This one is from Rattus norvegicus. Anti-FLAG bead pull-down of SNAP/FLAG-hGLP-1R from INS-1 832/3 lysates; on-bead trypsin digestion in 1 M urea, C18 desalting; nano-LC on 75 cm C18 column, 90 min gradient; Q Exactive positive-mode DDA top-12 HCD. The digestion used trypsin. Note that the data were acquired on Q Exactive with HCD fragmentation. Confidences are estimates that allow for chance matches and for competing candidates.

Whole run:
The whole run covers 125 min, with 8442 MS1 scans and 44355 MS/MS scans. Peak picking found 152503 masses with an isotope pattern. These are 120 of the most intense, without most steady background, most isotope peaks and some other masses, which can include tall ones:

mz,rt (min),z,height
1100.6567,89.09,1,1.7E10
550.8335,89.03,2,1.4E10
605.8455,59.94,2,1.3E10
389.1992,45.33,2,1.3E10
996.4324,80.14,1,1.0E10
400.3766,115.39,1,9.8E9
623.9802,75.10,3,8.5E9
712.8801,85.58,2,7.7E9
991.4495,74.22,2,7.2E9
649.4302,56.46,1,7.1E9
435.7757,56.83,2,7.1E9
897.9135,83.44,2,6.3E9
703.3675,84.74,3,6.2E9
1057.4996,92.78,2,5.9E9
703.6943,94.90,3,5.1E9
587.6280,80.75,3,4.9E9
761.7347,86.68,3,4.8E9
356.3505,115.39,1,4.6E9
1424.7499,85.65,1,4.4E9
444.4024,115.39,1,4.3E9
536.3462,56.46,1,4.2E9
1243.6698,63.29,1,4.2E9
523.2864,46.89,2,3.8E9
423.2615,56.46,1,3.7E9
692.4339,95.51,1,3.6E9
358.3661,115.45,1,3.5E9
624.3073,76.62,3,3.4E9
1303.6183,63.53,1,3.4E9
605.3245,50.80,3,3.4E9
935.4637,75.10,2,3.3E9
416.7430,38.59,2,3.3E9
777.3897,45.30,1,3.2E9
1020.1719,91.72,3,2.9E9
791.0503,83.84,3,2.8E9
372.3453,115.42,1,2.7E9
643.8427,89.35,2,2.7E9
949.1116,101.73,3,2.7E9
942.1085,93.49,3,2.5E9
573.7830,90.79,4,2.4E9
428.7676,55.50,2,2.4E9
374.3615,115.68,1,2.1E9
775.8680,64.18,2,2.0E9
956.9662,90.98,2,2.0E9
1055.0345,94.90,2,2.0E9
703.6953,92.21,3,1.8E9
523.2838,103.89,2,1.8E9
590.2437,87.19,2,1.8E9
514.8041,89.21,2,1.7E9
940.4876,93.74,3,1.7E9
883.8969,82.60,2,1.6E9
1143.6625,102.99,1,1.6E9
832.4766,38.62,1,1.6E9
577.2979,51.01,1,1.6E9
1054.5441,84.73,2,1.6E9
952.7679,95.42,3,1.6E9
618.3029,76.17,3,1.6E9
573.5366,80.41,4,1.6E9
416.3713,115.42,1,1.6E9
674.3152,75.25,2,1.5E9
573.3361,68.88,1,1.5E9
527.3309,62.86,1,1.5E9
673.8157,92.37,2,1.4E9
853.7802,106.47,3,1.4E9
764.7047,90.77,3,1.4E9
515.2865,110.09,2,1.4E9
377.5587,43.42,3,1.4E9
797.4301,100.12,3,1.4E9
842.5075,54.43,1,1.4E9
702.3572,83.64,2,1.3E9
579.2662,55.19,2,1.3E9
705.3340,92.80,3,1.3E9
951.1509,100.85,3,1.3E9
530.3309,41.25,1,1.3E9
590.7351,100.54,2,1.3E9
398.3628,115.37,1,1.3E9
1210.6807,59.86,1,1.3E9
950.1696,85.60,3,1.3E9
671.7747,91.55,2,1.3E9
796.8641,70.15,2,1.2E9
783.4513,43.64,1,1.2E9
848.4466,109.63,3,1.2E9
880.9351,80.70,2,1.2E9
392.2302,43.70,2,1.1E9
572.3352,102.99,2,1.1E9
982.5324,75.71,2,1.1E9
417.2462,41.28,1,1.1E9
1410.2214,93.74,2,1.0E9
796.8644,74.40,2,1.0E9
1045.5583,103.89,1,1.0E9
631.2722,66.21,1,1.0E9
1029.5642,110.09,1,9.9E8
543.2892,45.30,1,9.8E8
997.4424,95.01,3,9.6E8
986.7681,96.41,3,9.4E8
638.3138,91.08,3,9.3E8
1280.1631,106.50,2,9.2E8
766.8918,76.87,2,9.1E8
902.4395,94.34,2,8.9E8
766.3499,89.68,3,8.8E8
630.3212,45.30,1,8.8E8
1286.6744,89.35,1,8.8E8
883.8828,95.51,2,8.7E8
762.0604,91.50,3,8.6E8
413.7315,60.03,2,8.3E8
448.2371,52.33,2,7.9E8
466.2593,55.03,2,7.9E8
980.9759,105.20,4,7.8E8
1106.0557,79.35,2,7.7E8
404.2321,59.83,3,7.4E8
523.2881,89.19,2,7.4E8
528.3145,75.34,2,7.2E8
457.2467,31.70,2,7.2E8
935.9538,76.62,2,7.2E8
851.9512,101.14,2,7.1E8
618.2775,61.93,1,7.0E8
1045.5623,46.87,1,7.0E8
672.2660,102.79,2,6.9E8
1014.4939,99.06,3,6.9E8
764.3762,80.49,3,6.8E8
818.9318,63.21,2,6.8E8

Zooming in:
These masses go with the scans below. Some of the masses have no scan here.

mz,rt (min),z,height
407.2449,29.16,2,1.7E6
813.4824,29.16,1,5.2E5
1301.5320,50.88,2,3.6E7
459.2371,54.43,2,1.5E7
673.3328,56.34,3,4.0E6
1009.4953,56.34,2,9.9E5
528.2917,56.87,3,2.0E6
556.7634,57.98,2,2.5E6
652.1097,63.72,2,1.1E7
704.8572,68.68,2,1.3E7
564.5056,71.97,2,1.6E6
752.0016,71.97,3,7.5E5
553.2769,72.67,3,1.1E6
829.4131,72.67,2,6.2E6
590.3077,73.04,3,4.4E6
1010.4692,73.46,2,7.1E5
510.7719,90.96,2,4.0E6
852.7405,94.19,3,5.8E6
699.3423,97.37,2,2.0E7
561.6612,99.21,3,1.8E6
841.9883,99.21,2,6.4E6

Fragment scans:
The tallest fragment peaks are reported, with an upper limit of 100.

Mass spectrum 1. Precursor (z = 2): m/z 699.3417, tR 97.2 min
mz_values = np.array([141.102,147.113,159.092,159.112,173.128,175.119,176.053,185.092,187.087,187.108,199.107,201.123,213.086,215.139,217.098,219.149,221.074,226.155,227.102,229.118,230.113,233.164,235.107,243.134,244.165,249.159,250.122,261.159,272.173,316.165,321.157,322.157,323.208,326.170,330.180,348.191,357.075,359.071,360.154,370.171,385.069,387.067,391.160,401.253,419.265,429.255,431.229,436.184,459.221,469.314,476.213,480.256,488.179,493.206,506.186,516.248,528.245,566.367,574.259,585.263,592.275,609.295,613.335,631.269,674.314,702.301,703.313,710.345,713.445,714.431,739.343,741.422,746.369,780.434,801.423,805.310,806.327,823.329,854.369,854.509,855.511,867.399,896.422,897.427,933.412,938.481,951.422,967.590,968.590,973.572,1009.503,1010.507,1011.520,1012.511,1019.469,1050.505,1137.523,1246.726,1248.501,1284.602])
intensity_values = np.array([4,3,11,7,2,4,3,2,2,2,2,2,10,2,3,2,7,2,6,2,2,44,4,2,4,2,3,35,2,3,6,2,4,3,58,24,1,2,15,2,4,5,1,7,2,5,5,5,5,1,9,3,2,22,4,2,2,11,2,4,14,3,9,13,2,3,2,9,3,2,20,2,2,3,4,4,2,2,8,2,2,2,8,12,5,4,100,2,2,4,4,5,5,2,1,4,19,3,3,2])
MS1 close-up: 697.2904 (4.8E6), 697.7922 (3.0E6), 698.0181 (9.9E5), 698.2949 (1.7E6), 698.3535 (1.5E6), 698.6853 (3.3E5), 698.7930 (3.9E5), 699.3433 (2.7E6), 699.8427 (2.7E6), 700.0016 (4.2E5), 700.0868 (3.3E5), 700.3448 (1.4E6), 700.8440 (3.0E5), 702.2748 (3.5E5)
Top candidate: LFSVPDFVGDACK
Est. probability: 99%
Annotation: y1+ (147.113), internal SV-CO (159.112), internal PD-CO (185.092), internal SV (187.108), internal PD (213.086), internal FS-H2O (217.098), a2+ (233.164), internal FS (235.107), y2+ (250.122), b2+ (261.159), y3+ (321.157), b3-H2O+ (330.180), b3+ (348.191), internal PDF (360.154), internal FSVP (431.229), y4+ (436.184), internal VPDF (459.221), y9++ (476.213), y5+ (493.206), y6-H2O+ (574.259), y6+ (592.275), internal PDFVGD (631.269), y7+ (739.343), y8+ (854.369), y9-H2O+ (933.412), y9+ (951.422), y11+ (1137.523)

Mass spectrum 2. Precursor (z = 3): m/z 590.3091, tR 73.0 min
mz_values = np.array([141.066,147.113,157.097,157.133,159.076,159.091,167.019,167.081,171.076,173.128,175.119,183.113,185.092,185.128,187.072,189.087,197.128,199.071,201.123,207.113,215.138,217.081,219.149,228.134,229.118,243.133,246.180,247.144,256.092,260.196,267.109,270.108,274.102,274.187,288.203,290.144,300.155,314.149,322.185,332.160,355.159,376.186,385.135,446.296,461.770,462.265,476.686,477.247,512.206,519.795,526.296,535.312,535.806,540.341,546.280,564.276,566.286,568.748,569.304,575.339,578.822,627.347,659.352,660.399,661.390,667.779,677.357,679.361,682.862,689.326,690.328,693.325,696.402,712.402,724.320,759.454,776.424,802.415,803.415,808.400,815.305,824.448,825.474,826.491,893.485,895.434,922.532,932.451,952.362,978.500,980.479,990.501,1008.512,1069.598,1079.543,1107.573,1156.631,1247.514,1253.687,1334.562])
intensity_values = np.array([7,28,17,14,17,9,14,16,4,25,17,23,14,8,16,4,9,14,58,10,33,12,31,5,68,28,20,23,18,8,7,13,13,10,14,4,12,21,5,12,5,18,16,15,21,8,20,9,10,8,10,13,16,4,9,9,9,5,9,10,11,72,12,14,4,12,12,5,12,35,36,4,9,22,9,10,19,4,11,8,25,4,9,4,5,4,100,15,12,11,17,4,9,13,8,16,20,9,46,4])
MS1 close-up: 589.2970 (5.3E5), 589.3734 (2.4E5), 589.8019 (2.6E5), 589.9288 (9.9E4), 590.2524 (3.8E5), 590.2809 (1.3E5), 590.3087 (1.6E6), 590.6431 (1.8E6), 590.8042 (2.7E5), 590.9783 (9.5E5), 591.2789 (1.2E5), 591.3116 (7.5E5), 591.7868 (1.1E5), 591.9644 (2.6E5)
Top candidate: IDASEPSFPLHESIVK
Est. probability: 99%
Annotation: y1+ (147.113), a2+ (201.123), y4-NH3++ (215.138), b2+ (229.118), y2+ (246.180), internal DAS-H2O (256.092), internal DAS (274.102), b3+ (300.155), internal PSF-H2O (314.149), internal PSF (332.160), y4+ (446.296), y8++ (461.770), internal PLHE (477.247), y9-H2O++ (526.296), internal PLHES (564.276), y5+ (575.339), y10++ (578.822), y11++ (627.347), internal PLHESI (677.357), y12-H2O++ (682.862), y6+ (712.402), y7+ (825.474), y8+ (922.532), y9+ (1069.598), y10+ (1156.631), y11+ (1253.687)

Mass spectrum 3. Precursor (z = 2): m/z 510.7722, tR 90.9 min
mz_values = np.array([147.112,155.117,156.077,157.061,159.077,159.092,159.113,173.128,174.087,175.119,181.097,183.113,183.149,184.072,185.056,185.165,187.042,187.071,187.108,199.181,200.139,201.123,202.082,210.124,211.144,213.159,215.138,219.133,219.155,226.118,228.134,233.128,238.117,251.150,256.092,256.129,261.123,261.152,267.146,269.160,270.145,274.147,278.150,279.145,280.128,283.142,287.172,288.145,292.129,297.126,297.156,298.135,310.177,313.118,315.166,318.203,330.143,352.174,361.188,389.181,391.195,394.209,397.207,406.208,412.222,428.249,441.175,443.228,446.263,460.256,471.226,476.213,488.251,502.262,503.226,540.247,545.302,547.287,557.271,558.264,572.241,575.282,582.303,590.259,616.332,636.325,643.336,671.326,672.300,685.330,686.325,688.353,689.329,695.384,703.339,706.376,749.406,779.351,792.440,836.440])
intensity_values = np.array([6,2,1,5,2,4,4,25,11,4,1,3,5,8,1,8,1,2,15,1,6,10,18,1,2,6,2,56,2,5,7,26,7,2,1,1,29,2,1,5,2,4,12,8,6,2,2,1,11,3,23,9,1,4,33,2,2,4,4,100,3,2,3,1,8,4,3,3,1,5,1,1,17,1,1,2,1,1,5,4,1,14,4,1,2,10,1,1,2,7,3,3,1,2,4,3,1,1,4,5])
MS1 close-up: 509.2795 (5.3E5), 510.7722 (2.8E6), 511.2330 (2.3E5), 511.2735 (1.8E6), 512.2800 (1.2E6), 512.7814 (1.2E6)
Top candidate: GEKPYLGEK
Est. probability: 55%
Annotation: y1+ (147.112), a2+ (159.077), b2+ (187.071), a3+ (287.172), b5++ (288.145), b3-H2O+ (297.156), b3+ (315.166), b4-H2O+ (394.209), b4+ (412.222), y4-H2O+ (428.249), y4+ (446.263), precursor-NH3++ (502.262), a5+ (547.287), b5-H2O+ (557.271), b5+ (575.282), y6+ (706.376)

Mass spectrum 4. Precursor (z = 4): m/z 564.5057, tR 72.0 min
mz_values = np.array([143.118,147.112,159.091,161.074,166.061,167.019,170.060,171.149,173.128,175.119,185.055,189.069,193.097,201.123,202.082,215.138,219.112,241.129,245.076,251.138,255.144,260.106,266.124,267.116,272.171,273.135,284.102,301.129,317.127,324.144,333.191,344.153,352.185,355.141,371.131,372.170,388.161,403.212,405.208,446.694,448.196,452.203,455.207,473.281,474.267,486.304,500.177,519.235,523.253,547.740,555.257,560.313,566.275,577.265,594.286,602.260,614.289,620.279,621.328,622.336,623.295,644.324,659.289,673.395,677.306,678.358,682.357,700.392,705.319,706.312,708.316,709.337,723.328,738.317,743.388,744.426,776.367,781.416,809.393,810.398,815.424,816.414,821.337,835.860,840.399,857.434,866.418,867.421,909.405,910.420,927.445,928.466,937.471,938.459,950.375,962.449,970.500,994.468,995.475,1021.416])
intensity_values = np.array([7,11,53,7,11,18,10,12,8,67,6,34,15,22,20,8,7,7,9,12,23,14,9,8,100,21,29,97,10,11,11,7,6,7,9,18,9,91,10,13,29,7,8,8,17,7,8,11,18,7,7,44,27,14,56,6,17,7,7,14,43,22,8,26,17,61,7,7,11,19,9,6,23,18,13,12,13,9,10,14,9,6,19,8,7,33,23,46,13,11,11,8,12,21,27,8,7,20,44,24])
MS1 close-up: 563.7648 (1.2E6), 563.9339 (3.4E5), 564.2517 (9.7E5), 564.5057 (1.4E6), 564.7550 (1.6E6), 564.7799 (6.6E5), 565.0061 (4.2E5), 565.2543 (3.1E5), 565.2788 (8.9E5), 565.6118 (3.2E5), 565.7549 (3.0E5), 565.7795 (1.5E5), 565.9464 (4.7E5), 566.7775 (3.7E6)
Top candidate: YHFATGVWHQMGTDGYMPR at M+1
Est. probability: 99%
Annotation: immonium W (159.091), y1+ (175.119), y2-NH3+ (255.144), y2+ (272.171), a2+ (273.135), b2+ (301.129), internal QMG (317.127), y3+ (403.212), b3+ (448.196), internal WHQ (452.203), b4+ (519.235), y4+ (566.275), b10++ (614.289), b5+ (620.279), y5+ (623.295), b6-H2O+ (659.289), b6+ (677.306), b12++ (708.316), y6+ (738.317), b7+ (776.367), b15-H2O++ (835.860), b8+ (962.449)

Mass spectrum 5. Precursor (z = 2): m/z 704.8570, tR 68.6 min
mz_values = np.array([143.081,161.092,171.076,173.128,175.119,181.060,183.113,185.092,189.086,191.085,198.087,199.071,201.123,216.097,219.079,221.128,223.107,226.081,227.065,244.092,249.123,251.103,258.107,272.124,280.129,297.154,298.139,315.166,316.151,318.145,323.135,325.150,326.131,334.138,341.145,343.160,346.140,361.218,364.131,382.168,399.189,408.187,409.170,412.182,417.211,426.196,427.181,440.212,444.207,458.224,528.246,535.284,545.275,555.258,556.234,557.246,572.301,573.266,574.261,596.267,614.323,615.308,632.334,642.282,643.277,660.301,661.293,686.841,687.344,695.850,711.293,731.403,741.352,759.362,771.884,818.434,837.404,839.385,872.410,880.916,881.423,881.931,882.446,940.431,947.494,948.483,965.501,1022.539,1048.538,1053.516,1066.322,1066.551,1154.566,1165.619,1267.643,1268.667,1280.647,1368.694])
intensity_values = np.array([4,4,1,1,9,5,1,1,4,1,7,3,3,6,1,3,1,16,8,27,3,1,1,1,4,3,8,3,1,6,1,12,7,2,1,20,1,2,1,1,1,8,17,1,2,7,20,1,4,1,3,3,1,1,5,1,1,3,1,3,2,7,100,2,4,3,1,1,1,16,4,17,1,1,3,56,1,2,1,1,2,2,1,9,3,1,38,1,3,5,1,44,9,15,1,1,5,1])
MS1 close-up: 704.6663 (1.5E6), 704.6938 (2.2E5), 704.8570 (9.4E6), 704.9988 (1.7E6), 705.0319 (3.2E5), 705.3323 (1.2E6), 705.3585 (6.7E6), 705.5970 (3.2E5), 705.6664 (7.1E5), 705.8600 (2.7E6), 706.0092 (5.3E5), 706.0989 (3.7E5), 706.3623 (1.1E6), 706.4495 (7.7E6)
Top candidate: QDVTFSVPSSSVR
Est. probability: 99%
Annotation: internal VT-CO (173.128), y1+ (175.119), internal VT-H2O (183.113), internal PS (185.092), internal VT (201.123), a2+ (216.097), internal TF-CO (221.128), b2-H2O+ (226.081), b2-NH3+ (227.065), b2+ (244.092), internal TF (249.123), internal PSS (272.124), internal DVT-H2O (298.139), a3+ (315.166), internal DVT (316.151), b3-H2O+ (325.150), b3-NH3+ (326.131), b3+ (343.160), y3+ (361.218), b4-H2O+ (426.196), b4-NH3+ (427.181), b4+ (444.207), internal PSSSV (458.224), y5+ (535.284), b5-H2O+ (573.266), y6-H2O+ (614.323), y6-NH3+ (615.308), y6+ (632.334), b6-H2O+ (660.301), precursor-H2O++ (695.850), y7+ (731.403), b7-H2O+ (759.362), y8+ (818.434), y9-H2O+ (947.494), y9-NH3+ (948.483), y9+ (965.501), y10-H2O+ (1048.538), y10+ (1066.551), y11+ (1165.619), y12+ (1280.647)

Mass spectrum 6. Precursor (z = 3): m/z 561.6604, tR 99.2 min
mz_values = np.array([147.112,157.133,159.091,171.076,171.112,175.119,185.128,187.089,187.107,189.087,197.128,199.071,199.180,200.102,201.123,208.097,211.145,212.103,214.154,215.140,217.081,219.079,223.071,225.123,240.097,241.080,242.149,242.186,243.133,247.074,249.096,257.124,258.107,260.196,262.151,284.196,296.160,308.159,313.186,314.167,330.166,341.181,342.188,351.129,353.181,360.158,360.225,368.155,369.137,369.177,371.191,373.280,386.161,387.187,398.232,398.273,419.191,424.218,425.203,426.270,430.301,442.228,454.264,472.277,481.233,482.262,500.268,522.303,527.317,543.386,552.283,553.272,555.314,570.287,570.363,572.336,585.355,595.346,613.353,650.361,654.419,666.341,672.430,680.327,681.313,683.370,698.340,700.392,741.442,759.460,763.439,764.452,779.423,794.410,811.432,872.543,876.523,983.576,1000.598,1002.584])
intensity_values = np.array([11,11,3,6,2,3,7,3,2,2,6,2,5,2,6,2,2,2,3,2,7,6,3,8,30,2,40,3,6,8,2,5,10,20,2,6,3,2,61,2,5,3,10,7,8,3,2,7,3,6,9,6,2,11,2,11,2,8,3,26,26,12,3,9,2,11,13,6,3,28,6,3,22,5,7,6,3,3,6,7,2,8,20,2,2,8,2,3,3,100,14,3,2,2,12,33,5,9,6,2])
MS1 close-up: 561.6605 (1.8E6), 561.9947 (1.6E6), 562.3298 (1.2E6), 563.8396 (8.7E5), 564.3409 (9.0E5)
Top candidate: LQAIEQQLSELGLLK
Est. probability: 99%
Annotation: y1+ (147.112), internal AI-CO (157.133), internal LG (171.112), internal AI (185.128), internal SE-CO (189.087), internal SE-H2O (199.071), internal QA (200.102), internal LS (201.123), a2+ (214.154), internal IE-CO (215.140), internal SE (217.081), b2-NH3+ (225.123), internal EQ-H2O (240.097), b2+ (242.149), y2-H2O+ (242.186), internal IE (243.133), internal QQ (257.124), internal EQ (258.107), y2+ (260.196), internal LGL (284.196), b3-NH3+ (296.160), b3+ (313.186), internal LSE (330.166), internal IEQ-H2O (353.181), internal IEQ (371.191), y3+ (373.280), internal SELG (387.187), a4+ (398.273), b4+ (426.270), y4+ (430.301), internal QAIE (442.228), a5+ (527.317), y5+ (543.386), b5+ (555.314), y6-H2O+ (654.419), b6-NH3+ (666.341), y6+ (672.430), b6+ (683.370), y7-H2O+ (741.442), y7+ (759.460), b7+ (811.432), y8+ (872.543), y9-NH3+ (983.576), y9+ (1000.598)
Likely also present: DMILQFISR [z=2] - y1+ (175.119), b2+ (247.074), y2+ (262.151), b3+ (360.158), y4+ (522.303), y5+ (650.361), y7+ (876.523)

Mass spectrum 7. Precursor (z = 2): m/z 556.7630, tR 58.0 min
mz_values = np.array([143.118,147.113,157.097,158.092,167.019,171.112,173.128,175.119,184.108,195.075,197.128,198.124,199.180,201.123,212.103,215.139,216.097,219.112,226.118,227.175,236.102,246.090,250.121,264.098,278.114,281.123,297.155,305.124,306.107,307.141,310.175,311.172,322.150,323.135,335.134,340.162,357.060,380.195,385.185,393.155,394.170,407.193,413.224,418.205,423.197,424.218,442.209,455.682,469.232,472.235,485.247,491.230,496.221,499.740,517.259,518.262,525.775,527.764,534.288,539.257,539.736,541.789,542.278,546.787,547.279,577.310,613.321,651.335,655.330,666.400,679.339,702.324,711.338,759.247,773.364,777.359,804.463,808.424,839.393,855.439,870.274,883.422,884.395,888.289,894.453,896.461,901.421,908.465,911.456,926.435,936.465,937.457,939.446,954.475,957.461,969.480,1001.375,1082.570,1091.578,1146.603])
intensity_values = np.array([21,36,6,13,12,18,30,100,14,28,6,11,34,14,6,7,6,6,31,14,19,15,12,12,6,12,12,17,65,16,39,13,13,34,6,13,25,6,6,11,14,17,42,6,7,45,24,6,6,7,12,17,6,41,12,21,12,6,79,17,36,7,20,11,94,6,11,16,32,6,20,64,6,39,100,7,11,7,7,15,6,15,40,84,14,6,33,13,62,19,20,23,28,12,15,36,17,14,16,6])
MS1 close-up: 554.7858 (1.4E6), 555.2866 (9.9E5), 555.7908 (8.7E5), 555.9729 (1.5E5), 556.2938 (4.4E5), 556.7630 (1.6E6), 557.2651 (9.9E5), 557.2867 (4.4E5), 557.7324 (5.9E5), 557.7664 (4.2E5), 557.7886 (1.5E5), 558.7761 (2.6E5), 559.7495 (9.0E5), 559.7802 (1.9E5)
Top candidate: NPQAFMNYK
Est. probability: 99%
Annotation: y1+ (147.113), a2+ (184.108), b2-NH3+ (195.075), b2+ (212.103), internal PQA (297.155), y2+ (310.175), b3-H2O+ (322.150), b3-NH3+ (323.135), b3+ (340.162), b4-NH3+ (394.170), y3-NH3+ (407.193), y3+ (424.218), y8-NH3++ (491.230), y8++ (499.740), y5+ (702.324), y6+ (773.364), y7-NH3+ (884.395), y7+ (901.421)

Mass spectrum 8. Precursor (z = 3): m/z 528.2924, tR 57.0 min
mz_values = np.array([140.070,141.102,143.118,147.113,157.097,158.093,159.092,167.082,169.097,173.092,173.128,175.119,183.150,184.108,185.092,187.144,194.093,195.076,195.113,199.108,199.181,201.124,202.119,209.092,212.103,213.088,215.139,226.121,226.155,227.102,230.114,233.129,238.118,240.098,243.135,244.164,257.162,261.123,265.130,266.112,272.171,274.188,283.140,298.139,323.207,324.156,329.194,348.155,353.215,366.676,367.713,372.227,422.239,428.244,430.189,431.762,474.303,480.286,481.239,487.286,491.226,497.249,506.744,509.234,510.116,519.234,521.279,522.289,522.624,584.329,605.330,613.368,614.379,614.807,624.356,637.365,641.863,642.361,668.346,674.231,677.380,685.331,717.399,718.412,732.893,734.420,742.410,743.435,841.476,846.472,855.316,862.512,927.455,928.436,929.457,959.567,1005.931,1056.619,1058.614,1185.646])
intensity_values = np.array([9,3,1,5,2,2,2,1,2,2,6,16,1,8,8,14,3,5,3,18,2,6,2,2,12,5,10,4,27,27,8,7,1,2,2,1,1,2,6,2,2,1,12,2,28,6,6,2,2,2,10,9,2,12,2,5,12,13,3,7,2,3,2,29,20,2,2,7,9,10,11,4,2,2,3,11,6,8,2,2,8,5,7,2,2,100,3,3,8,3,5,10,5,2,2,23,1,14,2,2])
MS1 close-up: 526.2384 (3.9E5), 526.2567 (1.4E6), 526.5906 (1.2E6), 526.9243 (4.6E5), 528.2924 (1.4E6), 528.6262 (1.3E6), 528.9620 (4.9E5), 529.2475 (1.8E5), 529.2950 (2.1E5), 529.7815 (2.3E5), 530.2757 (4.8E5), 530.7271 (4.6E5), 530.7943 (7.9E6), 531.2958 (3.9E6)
Top candidate: QTAPEPPKPYSLVR
Est. probability: 99%
Annotation: internal AP-CO (141.102), y1-NH3+ (158.093), internal AP (169.097), internal TA (173.092), internal SL-CO (173.128), y1+ (175.119), internal PP (195.113), internal PE-CO (199.108), internal SL (201.124), a2+ (202.119), internal PE-H2O (209.092), b2-H2O+ (212.103), b2-NH3+ (213.088), internal PK (226.155), internal PE (227.102), b2+ (230.114), internal PY-CO (233.129), y2-NH3+ (257.162), internal PY (261.123), y2+ (274.188), b3-H2O+ (283.140), internal APE (298.139), internal PPK (323.207), internal PEP (324.156), internal PYS (348.155), y6++ (367.713), y11+++ (428.244), y7++ (431.762), y4+ (474.303), y8++ (480.286), b5-H2O+ (509.234), precursor-H2O+++ (522.289), precursor-H2O+++ iso1 (522.624), y10-H2O++ (584.329), y5+ (637.365), y11++ (641.863), y11++ iso1 (642.361), y12++ (677.380), y6-NH3+ (717.399), y6+ (734.420), y7+ (862.512), y8+ (959.567), y9+ (1056.619)

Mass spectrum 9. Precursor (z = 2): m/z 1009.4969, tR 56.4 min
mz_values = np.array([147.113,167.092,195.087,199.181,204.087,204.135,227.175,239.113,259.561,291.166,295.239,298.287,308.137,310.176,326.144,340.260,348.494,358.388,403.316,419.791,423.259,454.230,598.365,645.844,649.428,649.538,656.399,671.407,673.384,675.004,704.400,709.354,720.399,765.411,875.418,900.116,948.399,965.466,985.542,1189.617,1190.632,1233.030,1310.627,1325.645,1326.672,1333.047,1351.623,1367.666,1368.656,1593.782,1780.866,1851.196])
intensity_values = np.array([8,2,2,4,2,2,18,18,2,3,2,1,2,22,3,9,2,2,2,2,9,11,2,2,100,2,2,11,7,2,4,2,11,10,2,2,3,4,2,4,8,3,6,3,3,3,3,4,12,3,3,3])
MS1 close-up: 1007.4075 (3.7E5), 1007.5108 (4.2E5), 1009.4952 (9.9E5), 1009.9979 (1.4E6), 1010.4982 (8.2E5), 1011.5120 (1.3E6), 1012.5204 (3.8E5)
Top candidate: THSVNGITEEANPTIYSGK
Est. probability: 99%
Annotation: y1+ (147.113), y2+ (204.135), b2+ (239.113), y3+ (291.166), b3-H2O+ (308.137), b3+ (326.144), y4+ (454.230), b7+ (709.354), y7+ (765.411), y15+ (1593.782)

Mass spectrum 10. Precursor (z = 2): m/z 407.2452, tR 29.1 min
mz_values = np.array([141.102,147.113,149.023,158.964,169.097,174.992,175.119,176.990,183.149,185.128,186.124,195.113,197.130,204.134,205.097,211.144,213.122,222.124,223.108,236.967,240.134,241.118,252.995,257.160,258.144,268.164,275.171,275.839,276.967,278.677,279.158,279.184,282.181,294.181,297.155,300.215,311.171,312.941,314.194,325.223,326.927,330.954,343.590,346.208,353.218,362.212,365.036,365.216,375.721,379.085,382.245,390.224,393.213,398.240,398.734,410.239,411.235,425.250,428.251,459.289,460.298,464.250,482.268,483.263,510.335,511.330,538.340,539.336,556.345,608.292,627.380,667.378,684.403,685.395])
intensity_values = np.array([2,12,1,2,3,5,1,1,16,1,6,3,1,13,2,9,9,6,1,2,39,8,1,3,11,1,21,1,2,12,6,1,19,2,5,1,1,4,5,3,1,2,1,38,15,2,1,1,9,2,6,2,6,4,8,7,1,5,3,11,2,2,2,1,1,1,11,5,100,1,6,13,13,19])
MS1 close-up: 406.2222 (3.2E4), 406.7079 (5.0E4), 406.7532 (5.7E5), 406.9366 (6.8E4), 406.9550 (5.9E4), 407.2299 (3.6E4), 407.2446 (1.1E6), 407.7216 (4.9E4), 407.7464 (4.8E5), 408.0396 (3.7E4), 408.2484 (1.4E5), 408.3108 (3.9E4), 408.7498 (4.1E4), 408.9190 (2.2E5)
Top candidate: KEPIAAGK
Est. probability: 99%
Annotation: y1+ (147.113), internal PI-CO (183.149), internal IA (185.128), y2-H2O+ (186.124), y2+ (204.134), internal PI (211.144), b2-H2O+ (240.134), b2-NH3+ (241.118), y3-H2O+ (257.160), b2+ (258.144), y3+ (275.171), y6++ (278.677), internal PIA (282.181), y4+ (346.208), internal PIAA (353.218), precursor-H2O++ (398.240), precursor-NH3++ (398.734), internal PIAAG (410.239), y5+ (459.289), y6+ (556.345), b7+ (667.378)

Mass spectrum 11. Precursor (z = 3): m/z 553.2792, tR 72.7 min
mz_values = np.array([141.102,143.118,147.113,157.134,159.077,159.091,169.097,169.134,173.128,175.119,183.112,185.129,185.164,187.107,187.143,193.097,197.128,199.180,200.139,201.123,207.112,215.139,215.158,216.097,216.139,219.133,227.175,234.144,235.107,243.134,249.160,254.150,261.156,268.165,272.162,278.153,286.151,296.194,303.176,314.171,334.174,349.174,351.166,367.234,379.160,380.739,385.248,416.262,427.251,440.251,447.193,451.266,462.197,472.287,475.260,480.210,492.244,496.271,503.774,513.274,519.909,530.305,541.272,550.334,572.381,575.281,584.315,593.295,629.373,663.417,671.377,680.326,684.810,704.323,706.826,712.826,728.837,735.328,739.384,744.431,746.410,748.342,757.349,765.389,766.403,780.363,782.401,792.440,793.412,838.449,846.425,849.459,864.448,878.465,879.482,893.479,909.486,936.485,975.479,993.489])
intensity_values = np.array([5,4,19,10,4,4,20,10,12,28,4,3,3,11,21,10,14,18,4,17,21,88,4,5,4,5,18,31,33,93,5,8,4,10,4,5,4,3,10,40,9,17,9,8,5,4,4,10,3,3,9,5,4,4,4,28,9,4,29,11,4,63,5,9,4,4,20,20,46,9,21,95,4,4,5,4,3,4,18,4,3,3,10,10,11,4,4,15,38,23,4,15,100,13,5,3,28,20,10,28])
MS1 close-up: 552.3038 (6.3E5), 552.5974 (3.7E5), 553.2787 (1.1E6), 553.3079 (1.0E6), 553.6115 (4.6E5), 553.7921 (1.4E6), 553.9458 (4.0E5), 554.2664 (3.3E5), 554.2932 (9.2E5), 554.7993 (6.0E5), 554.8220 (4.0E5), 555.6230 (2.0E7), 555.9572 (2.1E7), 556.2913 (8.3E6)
Top candidate: TGGYLTESGYVNLQR
Est. probability: 99%
Annotation: b2+ (159.077), y1+ (175.119), b3+ (216.097), y2-NH3+ (286.151), y2+ (303.176), a4+ (351.166), b4+ (379.160), y3+ (416.262), b5+ (492.244), y4-NH3+ (513.274), y4+ (530.305), b6-H2O+ (575.281), b6+ (593.295), y5+ (629.373), b7-H2O+ (704.323), y6+ (792.440), y7+ (849.459), y8+ (936.485)

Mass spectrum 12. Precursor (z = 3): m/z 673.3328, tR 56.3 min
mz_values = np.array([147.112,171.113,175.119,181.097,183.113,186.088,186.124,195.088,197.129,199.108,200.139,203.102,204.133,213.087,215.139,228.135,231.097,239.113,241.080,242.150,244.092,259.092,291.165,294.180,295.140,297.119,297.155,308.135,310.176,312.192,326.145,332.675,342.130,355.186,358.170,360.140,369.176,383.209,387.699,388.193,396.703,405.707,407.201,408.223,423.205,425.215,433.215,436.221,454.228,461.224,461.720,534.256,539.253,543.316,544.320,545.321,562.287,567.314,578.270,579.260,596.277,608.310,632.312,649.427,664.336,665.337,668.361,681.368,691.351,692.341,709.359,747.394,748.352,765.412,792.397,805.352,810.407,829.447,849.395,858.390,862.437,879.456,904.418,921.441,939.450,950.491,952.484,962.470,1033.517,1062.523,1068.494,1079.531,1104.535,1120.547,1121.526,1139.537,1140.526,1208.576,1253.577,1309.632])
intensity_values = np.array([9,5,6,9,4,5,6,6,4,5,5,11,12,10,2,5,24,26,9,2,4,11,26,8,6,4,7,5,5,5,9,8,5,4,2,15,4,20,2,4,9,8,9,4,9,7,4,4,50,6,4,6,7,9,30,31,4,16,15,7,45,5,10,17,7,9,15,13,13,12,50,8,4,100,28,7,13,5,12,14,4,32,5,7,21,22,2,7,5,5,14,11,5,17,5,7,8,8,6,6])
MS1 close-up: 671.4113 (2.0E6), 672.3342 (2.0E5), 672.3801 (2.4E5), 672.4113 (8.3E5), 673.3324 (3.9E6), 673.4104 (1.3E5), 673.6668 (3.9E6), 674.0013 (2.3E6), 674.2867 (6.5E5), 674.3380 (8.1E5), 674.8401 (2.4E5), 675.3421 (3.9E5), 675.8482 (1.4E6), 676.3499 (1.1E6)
Same neutral mass as scan 9, in a different charge state and at about the same time. The peaks in common include scan 9's b2+, b3+, b7+, y1+, y2+, y3+, y4+ and y7+.
Top candidate: THSVNGITEEANPTIYSGK
Est. probability: 99%
Annotation: y1+ (147.112), internal GI (171.113), internal PT-H2O (181.097), internal AN (186.088), y2-H2O+ (186.124), internal IT-H2O (197.129), internal PT (199.108), internal TE-CO (203.102), y2+ (204.133), internal TE-H2O (213.087), internal IT (215.139), internal TE (231.097), b2+ (239.113), internal EE-H2O (241.080), internal EE (259.092), y3+ (291.165), internal PTI-H2O (294.180), b3-H2O+ (308.135), internal PTI (312.192), b3+ (326.145), internal TEE-H2O (342.130), b7++ (355.186), internal SVNG (358.170), internal TEE (360.140), y7++ (383.209), b8-H2O++ (396.703), b8++ (405.707), b4-H2O+ (407.201), b4+ (425.215), y4-H2O+ (436.221), y4+ (454.228), b9-H2O++ (461.224), b9-NH3++ (461.720), b5+ (539.253), internal PTIYS (562.287), y5+ (567.314), b6-H2O+ (578.270), b6+ (596.277), y6+ (668.361), a7+ (681.368), b7-H2O+ (691.351), b7-NH3+ (692.341), b7+ (709.359), y7-H2O+ (747.394), y7+ (765.412), b8-H2O+ (792.397), b8+ (810.407), y8+ (879.456), b9-H2O+ (921.441), b9+ (939.450), y9+ (950.491), b10+ (1068.494), y10+ (1079.531), b11-H2O+ (1121.526), b11+ (1139.537), y11+ (1208.576), b12+ (1253.577), y12+ (1309.632)

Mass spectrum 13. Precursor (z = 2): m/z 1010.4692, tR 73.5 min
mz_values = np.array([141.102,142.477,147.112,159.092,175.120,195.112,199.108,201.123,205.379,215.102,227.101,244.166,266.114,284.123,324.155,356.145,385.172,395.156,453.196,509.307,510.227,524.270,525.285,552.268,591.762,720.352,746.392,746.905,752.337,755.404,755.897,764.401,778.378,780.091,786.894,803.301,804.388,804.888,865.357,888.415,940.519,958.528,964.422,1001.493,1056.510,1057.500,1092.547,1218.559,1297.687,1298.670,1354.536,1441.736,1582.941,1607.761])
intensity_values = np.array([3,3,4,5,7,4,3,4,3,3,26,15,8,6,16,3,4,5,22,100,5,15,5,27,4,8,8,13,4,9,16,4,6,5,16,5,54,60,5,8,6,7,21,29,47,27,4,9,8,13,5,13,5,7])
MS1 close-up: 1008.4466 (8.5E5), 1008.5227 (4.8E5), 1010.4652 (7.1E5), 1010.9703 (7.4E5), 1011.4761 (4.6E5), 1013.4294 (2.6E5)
Top candidate: EGPEPPEEVPAPTT[Phospho]PPAPK
Est. probability: 80%
Other possibilities: EGPEPPEEVPAPT[Phospho]TPPAPK (15%)
The fragments leave the site open.
Annotation, taking the likeliest candidate: y1+ (147.112), internal PP (195.112), internal PT (199.108), internal PE (227.101), y2+ (244.166), b3-H2O+ (266.114), b3+ (284.123), internal PEP (324.155), internal PEE (356.145), b4-H2O+ (395.156), internal EPPE (453.196), y5+ (509.307), internal PPEEV (552.268), y15-H3PO4++ (755.404), y15++ (804.388), y15++ iso1 (804.888), b8+ (865.357), y8+ (888.415), y10-H3PO4+ (958.528), b9+ (964.422), y10+ (1056.510), y15+ (1607.761)

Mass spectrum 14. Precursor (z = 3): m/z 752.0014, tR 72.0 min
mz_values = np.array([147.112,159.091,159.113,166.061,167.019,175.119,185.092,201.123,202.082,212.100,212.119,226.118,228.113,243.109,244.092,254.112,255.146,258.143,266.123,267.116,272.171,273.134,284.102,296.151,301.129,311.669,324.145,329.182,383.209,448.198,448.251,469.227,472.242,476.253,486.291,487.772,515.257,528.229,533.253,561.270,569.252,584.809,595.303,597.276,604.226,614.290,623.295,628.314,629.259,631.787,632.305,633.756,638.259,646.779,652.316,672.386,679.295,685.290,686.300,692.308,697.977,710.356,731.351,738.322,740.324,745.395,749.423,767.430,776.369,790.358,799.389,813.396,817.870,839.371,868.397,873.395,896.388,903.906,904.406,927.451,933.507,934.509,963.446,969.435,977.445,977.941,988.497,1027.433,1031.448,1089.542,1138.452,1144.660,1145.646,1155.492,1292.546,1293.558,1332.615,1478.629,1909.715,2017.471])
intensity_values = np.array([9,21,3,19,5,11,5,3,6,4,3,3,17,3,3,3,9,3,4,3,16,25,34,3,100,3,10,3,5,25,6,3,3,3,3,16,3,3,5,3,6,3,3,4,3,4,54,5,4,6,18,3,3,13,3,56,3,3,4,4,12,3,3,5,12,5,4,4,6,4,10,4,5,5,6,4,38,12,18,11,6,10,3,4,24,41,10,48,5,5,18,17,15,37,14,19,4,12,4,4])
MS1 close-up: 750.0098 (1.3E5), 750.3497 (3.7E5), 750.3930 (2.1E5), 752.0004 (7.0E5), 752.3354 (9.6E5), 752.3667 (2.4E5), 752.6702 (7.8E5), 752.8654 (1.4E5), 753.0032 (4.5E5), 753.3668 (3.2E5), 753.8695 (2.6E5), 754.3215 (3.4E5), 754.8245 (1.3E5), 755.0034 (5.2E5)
Top candidate: YHFATGVWHQMGTDGYMPR
Est. probability: 99%
Annotation: immonium W (159.091), y1+ (175.119), y2-NH3+ (255.146), internal TGV (258.143), internal HQ (266.123), y2+ (272.171), a2+ (273.134), internal WH-CO (296.151), b2+ (301.129), internal WH (324.145), internal ATGV (329.182), b3+ (448.198), b10++ (614.290), y5+ (623.295), y11-NH3++ (638.259), y11++ (646.779), y6+ (738.322), b7+ (776.369), y14++ (817.870), y7+ (839.371), y15++ (868.397), y8+ (896.388), y16++ (903.906), y16++ iso1 (904.406), y17++ (977.445), y17++ iso1 (977.941), y9+ (1027.433), b18-H2O++ (1031.448), y10-NH3+ (1138.452), y10+ (1155.492), y11+ (1292.546), y11+ iso1 (1293.558), y12+ (1478.629)

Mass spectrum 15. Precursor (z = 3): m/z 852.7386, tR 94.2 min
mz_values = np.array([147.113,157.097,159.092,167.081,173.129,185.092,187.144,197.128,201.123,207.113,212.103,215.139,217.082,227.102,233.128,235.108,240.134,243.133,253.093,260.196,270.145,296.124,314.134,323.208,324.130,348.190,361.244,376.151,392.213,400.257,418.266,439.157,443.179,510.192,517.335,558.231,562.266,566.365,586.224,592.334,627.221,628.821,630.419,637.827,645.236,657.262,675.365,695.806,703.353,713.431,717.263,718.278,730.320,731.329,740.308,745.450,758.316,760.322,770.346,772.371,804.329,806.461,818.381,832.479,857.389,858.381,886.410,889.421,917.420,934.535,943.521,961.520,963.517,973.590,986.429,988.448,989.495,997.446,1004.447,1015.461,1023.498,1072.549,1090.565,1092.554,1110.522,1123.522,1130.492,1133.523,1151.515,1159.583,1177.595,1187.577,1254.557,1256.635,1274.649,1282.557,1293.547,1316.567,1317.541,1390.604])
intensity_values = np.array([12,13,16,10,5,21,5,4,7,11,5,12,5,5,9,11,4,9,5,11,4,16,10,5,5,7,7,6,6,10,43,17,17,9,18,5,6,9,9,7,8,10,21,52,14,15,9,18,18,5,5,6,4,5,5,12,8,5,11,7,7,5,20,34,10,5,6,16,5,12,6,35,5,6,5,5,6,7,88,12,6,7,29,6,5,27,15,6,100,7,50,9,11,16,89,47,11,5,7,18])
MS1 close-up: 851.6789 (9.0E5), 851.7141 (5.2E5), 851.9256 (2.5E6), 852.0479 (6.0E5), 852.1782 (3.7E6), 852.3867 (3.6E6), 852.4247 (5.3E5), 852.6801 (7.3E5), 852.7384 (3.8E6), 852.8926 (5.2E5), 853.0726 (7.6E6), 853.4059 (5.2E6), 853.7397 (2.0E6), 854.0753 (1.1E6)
Top candidate: AYLFAHDADFMPSEESDLVGTLK
Est. probability: 99%
Annotation: y1+ (147.113), internal VG (157.097), internal PS-H2O (167.081), internal PS (185.092), internal TL-CO (187.144), internal TL-H2O (197.128), y4-NH3++ (201.123), a2+ (207.113), internal TL (215.139), internal SE (217.082), b2+ (235.108), internal HD (253.093), y2+ (260.196), internal PSE-H2O (296.124), internal PSE (314.134), internal AHD (324.130), b3+ (348.190), y3+ (361.244), y4-H2O+ (400.257), y4+ (418.266), internal HDAD (439.157), internal PSEE (443.179), y5+ (517.335), y12-H2O++ (628.821), y6+ (630.419), y12++ (637.827), internal PSEESD (645.236), a6+ (675.365), b6+ (703.353), y7+ (745.450), b7+ (818.381), y8+ (832.479), b8+ (889.421), y9+ (961.520), b9-H2O+ (986.429), b9+ (1004.447), y10-H2O+ (1072.549), y10+ (1090.565), a10+ (1123.522), b10+ (1151.515), y11-H2O+ (1159.583), y11+ (1177.595), a11+ (1254.557), y12-H2O+ (1256.635), y12+ (1274.649), b11+ (1282.557)
Likely also present: ELAPYDENWFYTR [z=2] - b2+ (243.133), y7+ (1015.461), y8+ (1130.492), y9+ (1293.547), y10+ (1390.604)

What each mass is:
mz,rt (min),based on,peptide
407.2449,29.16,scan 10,KEPIAAGK
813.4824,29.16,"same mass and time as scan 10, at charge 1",KEPIAAGK
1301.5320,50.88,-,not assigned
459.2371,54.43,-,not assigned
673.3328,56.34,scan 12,THSVNGITEEANPTIYSGK
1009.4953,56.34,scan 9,THSVNGITEEANPTIYSGK
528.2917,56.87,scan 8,QTAPEPPKPYSLVR
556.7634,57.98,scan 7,NPQAFMNYK
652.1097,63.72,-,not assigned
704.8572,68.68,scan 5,QDVTFSVPSSSVR
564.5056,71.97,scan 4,YHFATGVWHQMGTDGYMPR at M+1
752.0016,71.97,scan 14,YHFATGVWHQMGTDGYMPR
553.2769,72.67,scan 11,TGGYLTESGYVNLQR
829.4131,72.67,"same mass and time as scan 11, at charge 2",TGGYLTESGYVNLQR
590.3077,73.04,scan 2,IDASEPSFPLHESIVK
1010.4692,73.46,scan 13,EGPEPPEEVPAPTT[Phospho]PPAPK (site uncertain)
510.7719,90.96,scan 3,GEKPYLGEK (uncertain)
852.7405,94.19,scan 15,AYLFAHDADFMPSEESDLVGTLK
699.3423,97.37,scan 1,LFSVPDFVGDACK
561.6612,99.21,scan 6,LQAIEQQLSELGLLK
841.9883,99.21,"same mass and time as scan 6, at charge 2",LQAIEQQLSELGLLK